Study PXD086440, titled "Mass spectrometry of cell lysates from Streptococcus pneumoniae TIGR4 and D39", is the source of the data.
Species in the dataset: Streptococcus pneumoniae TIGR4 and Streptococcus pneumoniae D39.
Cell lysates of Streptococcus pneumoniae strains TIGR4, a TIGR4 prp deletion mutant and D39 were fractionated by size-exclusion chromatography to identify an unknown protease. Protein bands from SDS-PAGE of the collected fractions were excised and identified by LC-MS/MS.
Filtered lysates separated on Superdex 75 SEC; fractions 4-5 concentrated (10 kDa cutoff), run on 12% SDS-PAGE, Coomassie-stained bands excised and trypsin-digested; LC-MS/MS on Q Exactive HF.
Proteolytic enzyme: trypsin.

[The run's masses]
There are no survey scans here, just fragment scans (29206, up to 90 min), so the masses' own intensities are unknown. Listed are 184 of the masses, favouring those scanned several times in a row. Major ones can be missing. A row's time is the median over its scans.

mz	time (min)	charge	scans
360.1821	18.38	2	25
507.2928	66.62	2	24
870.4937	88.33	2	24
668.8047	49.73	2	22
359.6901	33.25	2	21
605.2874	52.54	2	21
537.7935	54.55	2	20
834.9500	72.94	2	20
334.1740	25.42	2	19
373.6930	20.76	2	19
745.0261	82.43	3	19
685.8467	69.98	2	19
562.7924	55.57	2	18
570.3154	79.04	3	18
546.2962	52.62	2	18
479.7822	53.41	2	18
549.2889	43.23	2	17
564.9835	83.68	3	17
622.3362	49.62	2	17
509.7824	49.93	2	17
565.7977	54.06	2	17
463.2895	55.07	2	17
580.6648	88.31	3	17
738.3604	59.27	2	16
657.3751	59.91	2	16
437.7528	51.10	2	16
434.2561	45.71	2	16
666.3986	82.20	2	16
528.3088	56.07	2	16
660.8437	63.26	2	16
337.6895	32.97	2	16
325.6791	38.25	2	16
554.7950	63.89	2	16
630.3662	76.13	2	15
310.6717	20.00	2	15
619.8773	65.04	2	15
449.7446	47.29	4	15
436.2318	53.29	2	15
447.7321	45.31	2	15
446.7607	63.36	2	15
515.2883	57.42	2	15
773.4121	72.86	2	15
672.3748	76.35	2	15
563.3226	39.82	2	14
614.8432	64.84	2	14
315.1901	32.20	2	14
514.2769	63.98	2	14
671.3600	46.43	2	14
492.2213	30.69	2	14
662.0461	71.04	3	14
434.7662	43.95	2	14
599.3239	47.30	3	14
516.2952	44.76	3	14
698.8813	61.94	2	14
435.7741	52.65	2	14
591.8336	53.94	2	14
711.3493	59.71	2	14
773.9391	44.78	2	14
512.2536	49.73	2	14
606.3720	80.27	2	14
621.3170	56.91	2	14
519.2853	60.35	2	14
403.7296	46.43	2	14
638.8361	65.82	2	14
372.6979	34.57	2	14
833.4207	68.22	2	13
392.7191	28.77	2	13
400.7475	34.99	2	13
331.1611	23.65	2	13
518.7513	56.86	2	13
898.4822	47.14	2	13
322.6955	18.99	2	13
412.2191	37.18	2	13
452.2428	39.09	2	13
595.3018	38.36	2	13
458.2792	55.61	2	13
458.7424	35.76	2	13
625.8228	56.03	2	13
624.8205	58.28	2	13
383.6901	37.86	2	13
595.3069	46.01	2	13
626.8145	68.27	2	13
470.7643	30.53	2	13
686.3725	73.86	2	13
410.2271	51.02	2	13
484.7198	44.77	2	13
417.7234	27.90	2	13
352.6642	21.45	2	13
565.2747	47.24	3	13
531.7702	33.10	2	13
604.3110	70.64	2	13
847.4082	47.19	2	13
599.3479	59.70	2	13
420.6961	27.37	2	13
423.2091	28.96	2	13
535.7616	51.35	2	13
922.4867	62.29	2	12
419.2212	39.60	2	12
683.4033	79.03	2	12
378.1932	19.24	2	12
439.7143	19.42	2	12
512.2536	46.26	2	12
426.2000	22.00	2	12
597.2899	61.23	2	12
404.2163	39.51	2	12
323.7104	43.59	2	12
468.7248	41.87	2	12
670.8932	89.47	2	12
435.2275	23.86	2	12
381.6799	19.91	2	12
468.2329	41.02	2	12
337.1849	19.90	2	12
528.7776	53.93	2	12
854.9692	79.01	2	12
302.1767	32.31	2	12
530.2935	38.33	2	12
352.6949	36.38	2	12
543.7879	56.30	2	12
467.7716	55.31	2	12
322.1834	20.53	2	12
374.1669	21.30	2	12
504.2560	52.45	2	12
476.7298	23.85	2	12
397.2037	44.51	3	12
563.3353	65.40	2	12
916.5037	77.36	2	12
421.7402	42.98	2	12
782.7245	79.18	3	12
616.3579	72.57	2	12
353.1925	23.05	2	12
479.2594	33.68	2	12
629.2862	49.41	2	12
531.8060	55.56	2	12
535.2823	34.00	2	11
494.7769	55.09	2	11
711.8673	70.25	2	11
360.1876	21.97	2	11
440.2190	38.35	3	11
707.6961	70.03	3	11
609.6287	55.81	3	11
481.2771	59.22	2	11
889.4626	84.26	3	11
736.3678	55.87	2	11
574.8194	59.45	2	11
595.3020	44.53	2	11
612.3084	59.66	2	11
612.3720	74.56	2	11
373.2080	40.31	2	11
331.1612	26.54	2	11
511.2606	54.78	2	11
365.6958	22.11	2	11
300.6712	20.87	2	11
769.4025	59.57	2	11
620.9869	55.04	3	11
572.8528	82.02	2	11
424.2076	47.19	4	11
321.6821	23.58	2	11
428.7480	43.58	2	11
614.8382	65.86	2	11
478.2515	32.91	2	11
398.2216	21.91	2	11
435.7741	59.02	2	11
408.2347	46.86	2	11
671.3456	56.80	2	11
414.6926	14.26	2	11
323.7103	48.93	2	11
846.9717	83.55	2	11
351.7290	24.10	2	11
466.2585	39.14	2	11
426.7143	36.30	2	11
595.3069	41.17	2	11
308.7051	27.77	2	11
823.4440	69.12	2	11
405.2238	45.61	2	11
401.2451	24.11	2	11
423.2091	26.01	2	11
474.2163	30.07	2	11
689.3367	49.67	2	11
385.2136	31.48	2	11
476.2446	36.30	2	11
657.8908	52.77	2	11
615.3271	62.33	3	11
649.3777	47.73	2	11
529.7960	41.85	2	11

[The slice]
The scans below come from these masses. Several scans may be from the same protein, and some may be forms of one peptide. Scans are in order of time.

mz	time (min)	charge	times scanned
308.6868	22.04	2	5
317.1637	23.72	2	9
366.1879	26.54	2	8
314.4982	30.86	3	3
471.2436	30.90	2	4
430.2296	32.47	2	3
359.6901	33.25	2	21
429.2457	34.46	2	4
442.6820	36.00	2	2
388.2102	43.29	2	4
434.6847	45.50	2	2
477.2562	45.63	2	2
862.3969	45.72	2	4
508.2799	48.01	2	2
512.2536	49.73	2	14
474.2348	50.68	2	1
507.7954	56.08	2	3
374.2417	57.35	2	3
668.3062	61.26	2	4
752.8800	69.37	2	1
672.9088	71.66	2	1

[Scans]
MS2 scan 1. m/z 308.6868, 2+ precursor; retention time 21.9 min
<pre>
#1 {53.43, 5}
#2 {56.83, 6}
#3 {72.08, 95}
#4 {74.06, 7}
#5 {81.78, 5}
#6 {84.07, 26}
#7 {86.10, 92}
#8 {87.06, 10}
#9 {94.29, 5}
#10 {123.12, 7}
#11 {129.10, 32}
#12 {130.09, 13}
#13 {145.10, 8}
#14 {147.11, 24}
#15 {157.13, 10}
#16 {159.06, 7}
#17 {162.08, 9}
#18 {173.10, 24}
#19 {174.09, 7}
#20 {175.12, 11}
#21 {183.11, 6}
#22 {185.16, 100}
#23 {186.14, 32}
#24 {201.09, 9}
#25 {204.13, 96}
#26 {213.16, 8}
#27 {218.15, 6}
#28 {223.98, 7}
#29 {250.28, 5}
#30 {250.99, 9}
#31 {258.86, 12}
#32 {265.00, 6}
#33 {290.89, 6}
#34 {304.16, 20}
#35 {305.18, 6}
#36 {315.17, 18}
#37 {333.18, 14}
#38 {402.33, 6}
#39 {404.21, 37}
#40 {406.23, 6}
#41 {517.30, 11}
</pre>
Peptide call: none found

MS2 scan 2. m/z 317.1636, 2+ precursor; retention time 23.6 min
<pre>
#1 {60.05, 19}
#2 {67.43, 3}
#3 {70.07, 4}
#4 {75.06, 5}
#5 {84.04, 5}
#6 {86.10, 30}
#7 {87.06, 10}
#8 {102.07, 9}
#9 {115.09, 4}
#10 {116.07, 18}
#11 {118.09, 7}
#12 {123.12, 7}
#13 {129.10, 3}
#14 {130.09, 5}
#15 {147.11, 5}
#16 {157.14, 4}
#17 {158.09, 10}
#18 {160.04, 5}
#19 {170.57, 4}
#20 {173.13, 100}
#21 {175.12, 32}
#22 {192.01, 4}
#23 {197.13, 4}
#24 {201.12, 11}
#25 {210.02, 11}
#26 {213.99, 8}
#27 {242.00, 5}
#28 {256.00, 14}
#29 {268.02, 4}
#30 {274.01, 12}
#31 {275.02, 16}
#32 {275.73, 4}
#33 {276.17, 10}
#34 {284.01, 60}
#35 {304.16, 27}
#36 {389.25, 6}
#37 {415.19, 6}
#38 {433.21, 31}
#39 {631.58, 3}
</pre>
Peptide call: unknown

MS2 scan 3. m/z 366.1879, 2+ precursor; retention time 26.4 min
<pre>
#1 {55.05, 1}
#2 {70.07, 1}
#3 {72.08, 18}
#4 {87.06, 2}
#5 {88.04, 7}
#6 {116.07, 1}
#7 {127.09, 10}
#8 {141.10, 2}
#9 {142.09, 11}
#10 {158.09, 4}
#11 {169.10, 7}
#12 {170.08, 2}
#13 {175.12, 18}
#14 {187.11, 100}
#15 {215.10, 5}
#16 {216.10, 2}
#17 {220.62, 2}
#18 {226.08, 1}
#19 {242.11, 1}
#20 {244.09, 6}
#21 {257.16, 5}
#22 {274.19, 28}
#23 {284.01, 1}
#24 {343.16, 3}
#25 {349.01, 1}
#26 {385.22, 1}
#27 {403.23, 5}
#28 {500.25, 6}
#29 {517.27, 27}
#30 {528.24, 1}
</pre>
Peptide call: no confident match

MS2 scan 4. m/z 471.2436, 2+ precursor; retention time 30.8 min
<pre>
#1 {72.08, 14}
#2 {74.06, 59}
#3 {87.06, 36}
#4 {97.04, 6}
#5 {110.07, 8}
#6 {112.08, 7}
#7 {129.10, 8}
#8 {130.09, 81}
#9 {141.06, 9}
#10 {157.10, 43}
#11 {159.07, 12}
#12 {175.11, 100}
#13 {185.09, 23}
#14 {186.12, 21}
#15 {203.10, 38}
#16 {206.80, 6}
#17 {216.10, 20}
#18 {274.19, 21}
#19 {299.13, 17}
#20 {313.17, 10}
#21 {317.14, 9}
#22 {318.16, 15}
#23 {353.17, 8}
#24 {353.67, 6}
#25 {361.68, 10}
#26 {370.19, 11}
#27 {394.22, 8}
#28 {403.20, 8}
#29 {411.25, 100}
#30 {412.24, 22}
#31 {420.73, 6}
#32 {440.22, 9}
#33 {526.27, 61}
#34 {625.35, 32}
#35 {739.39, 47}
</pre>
Peptide call: TTNVDHVR, probability 99%
Protein: Amino acid ABC transporter, ATP-binding protein (SP_1242, A0A0H2UQ97)
Fragment matches:
72.08: imm V
74.06: a1+
87.06: imm N
110.07: imm H
175.11: a2+
185.09: b2-H2O+
203.10: b2+
216.10: TN internal
274.19: y2+
299.13: b3-H2O+
313.17: y5++
317.14: b3+
361.68: y6-NH3++
370.19: y6++
394.22: y3-NH3+
411.25: y3+
526.27: y4+
625.35: y5+
739.39: y6+

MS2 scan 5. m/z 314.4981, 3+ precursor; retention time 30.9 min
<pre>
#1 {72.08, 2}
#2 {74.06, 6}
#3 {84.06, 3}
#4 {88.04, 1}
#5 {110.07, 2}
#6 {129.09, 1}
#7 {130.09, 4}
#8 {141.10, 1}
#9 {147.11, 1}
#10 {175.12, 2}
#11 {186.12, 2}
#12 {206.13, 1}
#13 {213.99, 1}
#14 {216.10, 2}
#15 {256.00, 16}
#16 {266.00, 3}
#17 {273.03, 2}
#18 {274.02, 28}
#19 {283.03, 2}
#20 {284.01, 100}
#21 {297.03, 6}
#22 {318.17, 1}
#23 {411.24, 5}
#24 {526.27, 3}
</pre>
Peptide call: TTNVDHVR, probability 90%
Protein: Amino acid ABC transporter, ATP-binding protein (SP_1242, A0A0H2UQ97)
Fragment matches:
72.08: imm V
74.06: a1+
88.04: imm D
110.07: imm H
129.09: y2-NH3++
175.12: y1+
206.13: y3++
411.24: y3+
526.27: y4+

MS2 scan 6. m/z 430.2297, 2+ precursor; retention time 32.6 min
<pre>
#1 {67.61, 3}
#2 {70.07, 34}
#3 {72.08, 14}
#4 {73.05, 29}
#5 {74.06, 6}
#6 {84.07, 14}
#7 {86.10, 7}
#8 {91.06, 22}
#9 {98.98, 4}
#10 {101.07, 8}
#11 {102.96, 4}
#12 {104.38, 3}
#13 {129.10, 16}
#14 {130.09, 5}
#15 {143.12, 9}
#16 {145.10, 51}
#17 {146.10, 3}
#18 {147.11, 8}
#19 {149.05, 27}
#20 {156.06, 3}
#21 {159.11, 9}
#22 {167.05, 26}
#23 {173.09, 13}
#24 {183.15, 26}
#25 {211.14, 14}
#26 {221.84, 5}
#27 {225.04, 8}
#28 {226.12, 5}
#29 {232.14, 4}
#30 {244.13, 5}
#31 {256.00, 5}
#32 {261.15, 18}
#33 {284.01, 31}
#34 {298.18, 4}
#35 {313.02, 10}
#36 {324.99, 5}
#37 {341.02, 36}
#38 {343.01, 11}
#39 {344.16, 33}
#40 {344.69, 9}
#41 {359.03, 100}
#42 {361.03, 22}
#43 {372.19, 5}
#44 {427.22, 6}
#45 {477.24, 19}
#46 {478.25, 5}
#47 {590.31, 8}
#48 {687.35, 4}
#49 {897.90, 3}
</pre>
Peptide call: TAPLSENK, probability 99%
Protein: Amino acid ABC transporter, amino acid-binding protein/permease protein (SPD_0412, A0A0H2ZNS9)
Fragment matches:
70.07: imm P
74.06: a1+
86.10: imm L/I
129.10: y1-H2O+
130.09: y1-NH3+
145.10: a2+
147.11: y1+
173.09: b2+
244.13: y2-NH3+
261.15: y2+
298.18: PLS internal
372.19: y3-H2O+
427.22: PLSE internal
477.24: y4+
590.31: y5+
687.35: y6+

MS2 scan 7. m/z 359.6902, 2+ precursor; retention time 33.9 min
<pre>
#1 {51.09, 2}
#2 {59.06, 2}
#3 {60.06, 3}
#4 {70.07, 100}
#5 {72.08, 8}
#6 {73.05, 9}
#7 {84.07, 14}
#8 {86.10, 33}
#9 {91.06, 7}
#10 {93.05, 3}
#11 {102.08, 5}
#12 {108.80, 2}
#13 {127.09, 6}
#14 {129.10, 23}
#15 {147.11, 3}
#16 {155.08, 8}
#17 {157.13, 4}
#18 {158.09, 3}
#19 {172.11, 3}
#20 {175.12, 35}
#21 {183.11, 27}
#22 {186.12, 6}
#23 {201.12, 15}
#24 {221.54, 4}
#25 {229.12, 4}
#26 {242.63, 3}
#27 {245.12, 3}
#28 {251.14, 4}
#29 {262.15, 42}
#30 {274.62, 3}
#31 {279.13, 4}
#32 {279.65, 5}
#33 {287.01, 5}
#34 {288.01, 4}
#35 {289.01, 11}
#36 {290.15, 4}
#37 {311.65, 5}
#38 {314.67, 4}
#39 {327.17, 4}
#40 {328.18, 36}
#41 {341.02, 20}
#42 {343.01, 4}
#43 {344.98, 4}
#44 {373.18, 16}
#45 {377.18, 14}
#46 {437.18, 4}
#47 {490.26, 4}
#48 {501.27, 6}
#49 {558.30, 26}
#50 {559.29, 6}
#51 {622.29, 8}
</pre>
Peptide call: no peptide assigned

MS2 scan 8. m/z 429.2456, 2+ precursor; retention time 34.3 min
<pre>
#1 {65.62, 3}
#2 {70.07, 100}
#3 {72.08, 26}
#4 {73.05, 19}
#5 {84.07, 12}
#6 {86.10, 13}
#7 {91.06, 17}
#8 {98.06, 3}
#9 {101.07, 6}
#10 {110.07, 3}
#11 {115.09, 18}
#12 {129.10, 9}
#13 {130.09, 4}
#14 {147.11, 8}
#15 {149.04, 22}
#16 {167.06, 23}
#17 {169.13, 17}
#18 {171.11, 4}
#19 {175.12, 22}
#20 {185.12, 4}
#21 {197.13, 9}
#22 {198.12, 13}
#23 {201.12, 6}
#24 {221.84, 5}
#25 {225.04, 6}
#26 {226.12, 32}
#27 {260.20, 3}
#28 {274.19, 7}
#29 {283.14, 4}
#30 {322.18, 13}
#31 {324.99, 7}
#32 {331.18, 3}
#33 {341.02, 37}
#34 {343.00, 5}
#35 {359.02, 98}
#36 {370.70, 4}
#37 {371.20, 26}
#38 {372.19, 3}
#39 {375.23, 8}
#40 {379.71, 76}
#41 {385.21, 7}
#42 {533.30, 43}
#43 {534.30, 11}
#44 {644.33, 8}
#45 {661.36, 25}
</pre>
Peptide call: VPQGTTVR, probability 99%
Protein: GTPase Obg (obg, Q04KK7)
Fragment matches:
70.07: imm P
72.08: imm V
101.07: imm Q
169.13: a2+
175.12: y1+
197.13: b2+
198.12: PQ-CO internal
201.12: TV internal
226.12: PQ internal
274.19: y2+
283.14: PQG internal
322.18: y6-H2O++
331.18: y6++
371.20: y7-NH3++
375.23: y3+
379.71: y7++
533.30: y5+
644.33: y6-NH3+
661.36: y6+

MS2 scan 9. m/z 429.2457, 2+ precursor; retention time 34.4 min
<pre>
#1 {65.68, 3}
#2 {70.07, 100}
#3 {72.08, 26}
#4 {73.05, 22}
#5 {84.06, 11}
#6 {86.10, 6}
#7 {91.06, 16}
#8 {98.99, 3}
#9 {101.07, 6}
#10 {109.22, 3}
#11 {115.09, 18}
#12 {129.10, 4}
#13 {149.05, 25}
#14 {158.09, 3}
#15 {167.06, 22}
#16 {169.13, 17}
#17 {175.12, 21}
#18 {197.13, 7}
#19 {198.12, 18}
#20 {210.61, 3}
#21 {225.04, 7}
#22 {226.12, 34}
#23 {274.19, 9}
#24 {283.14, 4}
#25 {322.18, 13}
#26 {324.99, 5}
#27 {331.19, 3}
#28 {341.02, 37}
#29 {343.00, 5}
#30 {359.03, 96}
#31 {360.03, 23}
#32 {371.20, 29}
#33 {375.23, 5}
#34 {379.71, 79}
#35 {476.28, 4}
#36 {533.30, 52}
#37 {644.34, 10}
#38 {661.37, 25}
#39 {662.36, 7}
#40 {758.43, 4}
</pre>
The same precursor as scan 8 and at about the same time. Recurring here: that scan's b2+, y1+, y2+, y3+, y5+, y6+, y6++ and y7++.
Peptide call: VPQGTTVR, probability 99%
Protein: GTPase Obg (obg, Q04KK7)
Fragment matches:
70.07: imm P
72.08: imm V
101.07: imm Q
158.09: y1-NH3+
169.13: a2+
175.12: y1+
197.13: b2+
198.12: PQ-CO internal
226.12: PQ internal
274.19: y2+
283.14: PQG internal
322.18: y6-H2O++
331.19: y6++
371.20: y7-NH3++
375.23: y3+
379.71: y7++
476.28: y4+
533.30: y5+
644.34: y6-NH3+
661.37: y6+
758.43: y7+

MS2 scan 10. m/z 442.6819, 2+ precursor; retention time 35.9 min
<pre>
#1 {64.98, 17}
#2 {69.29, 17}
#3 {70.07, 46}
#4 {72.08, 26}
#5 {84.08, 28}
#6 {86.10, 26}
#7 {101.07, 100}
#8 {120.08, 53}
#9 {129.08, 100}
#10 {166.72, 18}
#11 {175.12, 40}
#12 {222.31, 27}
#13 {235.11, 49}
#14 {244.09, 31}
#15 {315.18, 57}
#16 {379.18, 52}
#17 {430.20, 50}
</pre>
Peptide call: GADFDGM[Oxidation]R, probability 90%
Protein: 4-hydroxy-tetrahydrodipicolinate reductase (dapB, Q04JJ1)
Fragment matches:
101.07: a2+
120.08: imm F
175.12: y1+
244.09: b3+
315.18: y3-CH4SO+
379.18: y3+
430.20: y4-CH4SO+

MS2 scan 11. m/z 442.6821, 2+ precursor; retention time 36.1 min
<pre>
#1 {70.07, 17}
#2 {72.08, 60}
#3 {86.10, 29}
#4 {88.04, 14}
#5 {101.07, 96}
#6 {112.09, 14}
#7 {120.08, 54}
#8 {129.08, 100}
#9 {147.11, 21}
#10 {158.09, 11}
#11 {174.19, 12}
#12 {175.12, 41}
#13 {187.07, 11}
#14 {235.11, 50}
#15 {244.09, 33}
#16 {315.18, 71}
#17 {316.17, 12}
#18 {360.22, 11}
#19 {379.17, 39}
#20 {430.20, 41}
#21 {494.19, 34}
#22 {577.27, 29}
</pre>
Same precursor as scan 10 and at about the same time. The peaks in common include scan 10's b3+, y1+ and y3+.
Peptide call: GADFDGM[Oxidation]R, probability 98%
Protein: 4-hydroxy-tetrahydrodipicolinate reductase (dapB, Q04JJ1)
Fragment matches:
88.04: imm D
101.07: a2+
112.09: imm R-NH3
120.08: imm F
158.09: y1-NH3+
175.12: y1+
244.09: b3+
315.18: y3-CH4SO+
379.17: y3+
430.20: y4-CH4SO+
494.19: y4+
577.27: y5-CH4SO+

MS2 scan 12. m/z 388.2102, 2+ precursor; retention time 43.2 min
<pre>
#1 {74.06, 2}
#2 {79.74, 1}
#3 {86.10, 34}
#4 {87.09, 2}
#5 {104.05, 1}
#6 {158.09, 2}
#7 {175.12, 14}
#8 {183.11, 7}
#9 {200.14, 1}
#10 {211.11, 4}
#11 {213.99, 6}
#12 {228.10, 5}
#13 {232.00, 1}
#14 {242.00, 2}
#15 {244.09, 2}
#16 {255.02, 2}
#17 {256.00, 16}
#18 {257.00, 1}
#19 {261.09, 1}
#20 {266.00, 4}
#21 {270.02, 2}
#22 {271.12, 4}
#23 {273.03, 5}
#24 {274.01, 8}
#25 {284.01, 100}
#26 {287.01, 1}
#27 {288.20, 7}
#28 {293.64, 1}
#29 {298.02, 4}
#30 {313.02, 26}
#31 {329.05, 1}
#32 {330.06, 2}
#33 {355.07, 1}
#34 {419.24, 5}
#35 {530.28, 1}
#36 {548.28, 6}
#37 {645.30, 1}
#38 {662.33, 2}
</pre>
Peptide call: not identified

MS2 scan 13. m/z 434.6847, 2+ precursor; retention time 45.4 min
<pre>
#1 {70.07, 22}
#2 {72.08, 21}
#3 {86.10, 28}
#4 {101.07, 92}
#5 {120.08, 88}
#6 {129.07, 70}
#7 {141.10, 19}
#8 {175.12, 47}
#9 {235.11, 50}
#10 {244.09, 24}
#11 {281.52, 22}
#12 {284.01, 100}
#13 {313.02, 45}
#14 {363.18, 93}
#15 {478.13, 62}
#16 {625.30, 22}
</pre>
Relative to scan 10, this peptide measures about 15.99 Da lighter. The peaks in common include that scan's b3+ and y1+. Shifted by that mass: that scan's y3+ to 363.18.
Peptide call: GADFDGMR, probability 95%
Protein: 4-hydroxy-tetrahydrodipicolinate reductase (dapB, Q04JJ1)
Fragment matches:
101.07: a2+
120.08: imm F
129.07: b2+
175.12: y1+
244.09: b3+
363.18: y3+

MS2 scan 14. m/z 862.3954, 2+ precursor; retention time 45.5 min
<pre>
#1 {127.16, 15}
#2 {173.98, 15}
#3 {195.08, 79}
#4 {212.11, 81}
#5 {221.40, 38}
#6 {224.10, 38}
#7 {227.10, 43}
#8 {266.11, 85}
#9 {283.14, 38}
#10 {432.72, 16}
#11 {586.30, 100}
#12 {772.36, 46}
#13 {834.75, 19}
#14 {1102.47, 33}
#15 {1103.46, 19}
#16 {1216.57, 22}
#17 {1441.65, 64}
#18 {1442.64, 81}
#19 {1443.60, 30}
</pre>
Peptide call: NPAPEISENGEPGQER, probability 90%
Protein: GTPase Obg (obg, Q04KK7)
Fragment matches:
195.08: b2-NH3+
212.11: b2+
227.10: PE internal
266.11: b3-NH3+
283.14: b3+
586.30: y5+
772.36: y7+
1102.47: y10+
1441.65: y13+

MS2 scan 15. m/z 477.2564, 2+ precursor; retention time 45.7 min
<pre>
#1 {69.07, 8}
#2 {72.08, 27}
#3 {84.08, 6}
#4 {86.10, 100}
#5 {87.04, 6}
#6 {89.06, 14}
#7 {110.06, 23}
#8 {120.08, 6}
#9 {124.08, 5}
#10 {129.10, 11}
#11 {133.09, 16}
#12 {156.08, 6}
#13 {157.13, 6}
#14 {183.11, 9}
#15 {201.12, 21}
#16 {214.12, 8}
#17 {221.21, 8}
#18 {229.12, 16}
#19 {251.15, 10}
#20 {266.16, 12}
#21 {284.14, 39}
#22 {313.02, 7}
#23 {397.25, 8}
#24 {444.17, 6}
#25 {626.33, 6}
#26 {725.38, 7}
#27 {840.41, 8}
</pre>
Peptide call: IDVNDLHK, probability 99%
Protein: Amino acid ABC transporter, ATP-binding protein (SP_1242, A0A0H2UQ97)
Fragment matches:
72.08: imm V
84.08: imm K-NH3
86.10: imm L/I
129.10: y1-H2O+
201.12: a2+
214.12: VN internal
229.12: b2+
251.15: LH internal
266.16: y2-H2O+
397.25: y3+
444.17: DVND internal
626.33: y5+
840.41: y7+

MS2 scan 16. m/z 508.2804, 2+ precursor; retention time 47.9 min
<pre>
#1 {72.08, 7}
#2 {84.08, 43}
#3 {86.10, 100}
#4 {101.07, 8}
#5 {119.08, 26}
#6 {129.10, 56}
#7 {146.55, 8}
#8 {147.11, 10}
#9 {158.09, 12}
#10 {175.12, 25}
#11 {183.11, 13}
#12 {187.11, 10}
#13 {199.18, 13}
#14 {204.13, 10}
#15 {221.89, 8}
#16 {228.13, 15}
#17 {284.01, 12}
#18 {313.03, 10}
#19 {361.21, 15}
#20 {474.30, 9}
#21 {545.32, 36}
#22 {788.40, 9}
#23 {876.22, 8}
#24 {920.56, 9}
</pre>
Peptide call: no confident match

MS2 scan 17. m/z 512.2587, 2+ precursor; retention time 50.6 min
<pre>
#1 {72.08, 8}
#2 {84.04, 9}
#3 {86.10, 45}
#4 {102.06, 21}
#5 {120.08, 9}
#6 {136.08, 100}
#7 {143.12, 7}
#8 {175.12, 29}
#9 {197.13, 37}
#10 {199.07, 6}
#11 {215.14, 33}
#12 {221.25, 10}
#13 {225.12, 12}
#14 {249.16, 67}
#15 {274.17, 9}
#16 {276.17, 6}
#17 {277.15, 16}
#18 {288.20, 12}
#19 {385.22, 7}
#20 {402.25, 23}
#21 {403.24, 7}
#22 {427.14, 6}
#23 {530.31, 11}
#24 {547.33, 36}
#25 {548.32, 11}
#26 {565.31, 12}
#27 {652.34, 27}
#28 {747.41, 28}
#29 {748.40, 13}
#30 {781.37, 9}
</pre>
Peptide call: ELESYNLR, probability 99%
Protein: GTPase Obg (obg, Q04KK7)
Fragment matches:
84.04: imm E-H2O
86.10: imm L/I
102.06: a1+
136.08: imm Y
175.12: y1+
215.14: a2+
225.12: b2-H2O+
288.20: y2+
385.22: y3-NH3+
402.25: y3+
565.31: y4+
652.34: y5+
781.37: y6+

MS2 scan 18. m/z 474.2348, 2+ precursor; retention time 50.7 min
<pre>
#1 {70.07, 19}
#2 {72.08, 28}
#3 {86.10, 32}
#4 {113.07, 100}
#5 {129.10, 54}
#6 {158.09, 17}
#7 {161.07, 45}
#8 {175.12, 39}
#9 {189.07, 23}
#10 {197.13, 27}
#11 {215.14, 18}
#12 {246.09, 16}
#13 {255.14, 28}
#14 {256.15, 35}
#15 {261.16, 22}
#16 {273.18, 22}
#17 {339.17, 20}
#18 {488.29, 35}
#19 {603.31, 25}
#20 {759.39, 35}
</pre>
Peptide call: GMGVDEALR, probability 99%
Protein: GTPase Obg (obg, Q04KK7)
Fragment matches:
72.08: imm V
86.10: imm L/I
158.09: y1-NH3+
161.07: a2+
175.12: y1+
189.07: b2+
246.09: b3+
488.29: y4+
603.31: y5+
759.39: y7+

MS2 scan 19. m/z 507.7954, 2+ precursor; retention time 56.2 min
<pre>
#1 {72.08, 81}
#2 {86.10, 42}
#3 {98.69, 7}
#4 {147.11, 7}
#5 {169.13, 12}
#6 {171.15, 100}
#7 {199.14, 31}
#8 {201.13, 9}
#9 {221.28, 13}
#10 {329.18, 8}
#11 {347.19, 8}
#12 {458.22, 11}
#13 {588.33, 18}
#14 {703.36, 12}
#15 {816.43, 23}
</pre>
Peptide call: VVLDLQEAK, probability 99%
Protein: ATP-cone domain-containing protein (SPD_0680, A0A0H2ZMP4)
Fragment matches:
72.08: imm V
86.10: imm L/I
147.11: y1+
171.15: a2+
199.14: b2+
201.13: y2-NH3+
329.18: y3-H2O+
347.19: y3+
458.22: y4-NH3+
588.33: y5+
703.36: y6+

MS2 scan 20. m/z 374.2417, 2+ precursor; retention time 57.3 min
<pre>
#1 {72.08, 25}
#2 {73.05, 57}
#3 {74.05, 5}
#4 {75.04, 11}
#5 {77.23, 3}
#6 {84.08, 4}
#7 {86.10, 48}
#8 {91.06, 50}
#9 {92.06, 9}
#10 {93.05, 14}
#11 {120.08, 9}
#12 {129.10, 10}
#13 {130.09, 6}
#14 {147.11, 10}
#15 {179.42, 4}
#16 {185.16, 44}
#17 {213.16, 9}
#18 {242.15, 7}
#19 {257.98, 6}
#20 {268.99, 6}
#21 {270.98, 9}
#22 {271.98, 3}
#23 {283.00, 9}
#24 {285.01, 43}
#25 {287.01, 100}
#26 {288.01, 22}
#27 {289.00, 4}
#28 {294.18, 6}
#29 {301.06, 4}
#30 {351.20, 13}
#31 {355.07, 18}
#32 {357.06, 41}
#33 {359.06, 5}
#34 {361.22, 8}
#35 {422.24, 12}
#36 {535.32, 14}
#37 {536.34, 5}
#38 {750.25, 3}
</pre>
Peptide call: VIIAGFK, probability 99%
Protein: 4-hydroxy-tetrahydrodipicolinate reductase (dapB, Q04JJ1)
Fragment matches:
72.08: imm V
84.08: imm K-NH3
86.10: imm L/I
120.08: imm F
129.10: y1-H2O+
130.09: y1-NH3+
147.11: y1+
213.16: b2+
242.15: IAG internal
294.18: y2+
351.20: y3+
422.24: y4+
535.32: y5+

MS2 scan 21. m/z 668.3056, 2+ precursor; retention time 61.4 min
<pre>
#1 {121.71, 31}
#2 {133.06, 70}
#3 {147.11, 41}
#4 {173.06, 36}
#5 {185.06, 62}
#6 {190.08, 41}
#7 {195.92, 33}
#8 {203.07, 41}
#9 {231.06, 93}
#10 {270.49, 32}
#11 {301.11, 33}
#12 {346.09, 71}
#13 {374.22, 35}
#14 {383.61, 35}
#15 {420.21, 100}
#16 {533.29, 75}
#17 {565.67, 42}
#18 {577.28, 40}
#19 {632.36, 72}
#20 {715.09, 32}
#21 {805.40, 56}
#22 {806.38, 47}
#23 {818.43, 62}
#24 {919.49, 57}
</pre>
Peptide call: DDDATWVLSGEK, probability 99%
Protein: GTPase Obg (obg, Q04KK7)
Fragment matches:
147.11: y1+
203.07: a2+
231.06: b2+
346.09: b3+
420.21: y4+
533.29: y5+
632.36: y6+
818.43: y7+
919.49: y8+

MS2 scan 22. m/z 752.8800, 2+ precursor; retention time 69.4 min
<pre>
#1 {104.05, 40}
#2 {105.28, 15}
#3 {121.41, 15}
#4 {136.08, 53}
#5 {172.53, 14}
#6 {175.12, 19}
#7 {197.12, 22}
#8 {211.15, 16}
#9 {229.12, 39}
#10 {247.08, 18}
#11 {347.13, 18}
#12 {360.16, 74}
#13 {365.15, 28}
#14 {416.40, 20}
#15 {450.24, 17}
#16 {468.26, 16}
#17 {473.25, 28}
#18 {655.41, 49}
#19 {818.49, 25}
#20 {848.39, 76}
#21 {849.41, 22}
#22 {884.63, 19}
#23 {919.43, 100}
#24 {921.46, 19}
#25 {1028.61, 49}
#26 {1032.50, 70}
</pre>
Peptide call: IDMIIAGMSPTAER, probability 90%
Protein: Amino acid ABC transporter, amino acid-binding protein/permease protein (SPD_0412, A0A0H2ZNS9)
Fragment matches:
104.05: imm M
175.12: y1+
229.12: b2+
360.16: b3+
848.39: y8+
919.43: y9+
1032.50: y10+

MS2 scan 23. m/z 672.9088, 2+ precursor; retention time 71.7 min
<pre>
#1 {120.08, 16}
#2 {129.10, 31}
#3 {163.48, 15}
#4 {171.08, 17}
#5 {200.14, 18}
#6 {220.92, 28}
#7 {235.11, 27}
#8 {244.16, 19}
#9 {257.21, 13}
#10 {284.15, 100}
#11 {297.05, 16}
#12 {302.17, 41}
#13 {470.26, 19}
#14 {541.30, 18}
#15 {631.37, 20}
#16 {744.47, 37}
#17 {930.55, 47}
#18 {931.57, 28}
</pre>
Peptide call: STLLSVITSAKPK, probability 90%
Protein: GTPase Obg (obg, Q04KK7)
Fragment matches:
129.10: y1-H2O+
171.08: b2-H2O+
244.16: y2+
302.17: b3+
631.37: y6+
744.47: y7+
930.55: y9+

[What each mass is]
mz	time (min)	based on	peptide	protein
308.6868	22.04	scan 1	no label	-
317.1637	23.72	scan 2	no label	-
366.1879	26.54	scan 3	no label	-
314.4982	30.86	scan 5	TTNVDHVR	Amino acid ABC transporter, ATP-binding protein (A0A0H2UQ97)
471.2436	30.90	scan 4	TTNVDHVR	Amino acid ABC transporter, ATP-binding protein (A0A0H2UQ97)
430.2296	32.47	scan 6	TAPLSENK	Amino acid ABC transporter, amino acid-binding protein/permease protein (A0A0H2ZNS9)
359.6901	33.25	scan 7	no label	-
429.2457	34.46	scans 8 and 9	VPQGTTVR	obg
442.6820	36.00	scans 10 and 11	GADFDGM[Oxidation]R	dapB
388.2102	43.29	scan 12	no label	-
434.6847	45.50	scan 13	GADFDGMR	dapB
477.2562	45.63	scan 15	IDVNDLHK	Amino acid ABC transporter, ATP-binding protein (A0A0H2UQ97)
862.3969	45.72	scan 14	NPAPEISENGEPGQER	obg
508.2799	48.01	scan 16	no label	-
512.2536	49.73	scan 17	ELESYNLR	obg
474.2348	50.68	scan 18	GMGVDEALR	obg
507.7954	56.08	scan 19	VVLDLQEAK	ATP-cone domain-containing protein (A0A0H2ZMP4)
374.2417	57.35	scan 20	VIIAGFK	dapB
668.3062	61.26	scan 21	DDDATWVLSGEK	obg
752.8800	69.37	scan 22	IDMIIAGMSPTAER	Amino acid ABC transporter, amino acid-binding protein/permease protein (A0A0H2ZNS9)
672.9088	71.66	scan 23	STLLSVITSAKPK	obg

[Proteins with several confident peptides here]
- Scans 4, 5 and 15: 2 peptides of Amino acid ABC transporter, ATP-binding protein (SP_1242, A0A0H2UQ97). These scans cover residues 6-13 and 73-80 of its 246 residues.
- Scans 6 and 22: 2 peptides of Amino acid ABC transporter, amino acid-binding protein/permease protein (SPD_0412, A0A0H2ZNS9). These scans cover residues 98-111 and 323-330 of its 521 residues.
- Scans 8, 9, 14, 17, 18, 21 and 23: 6 peptides of GTPase Obg (obg, Q04KK7). These scans cover residues 91-98, 136-151, 174-186, 266-273, 371-382 and 407-415 of its 436 residues.
- Scans 10, 11, 13 and 20: 2 peptides of 4-hydroxy-tetrahydrodipicolinate reductase (dapB, Q04JJ1). These scans cover residues 5-11 and 187-194 of its 255 residues.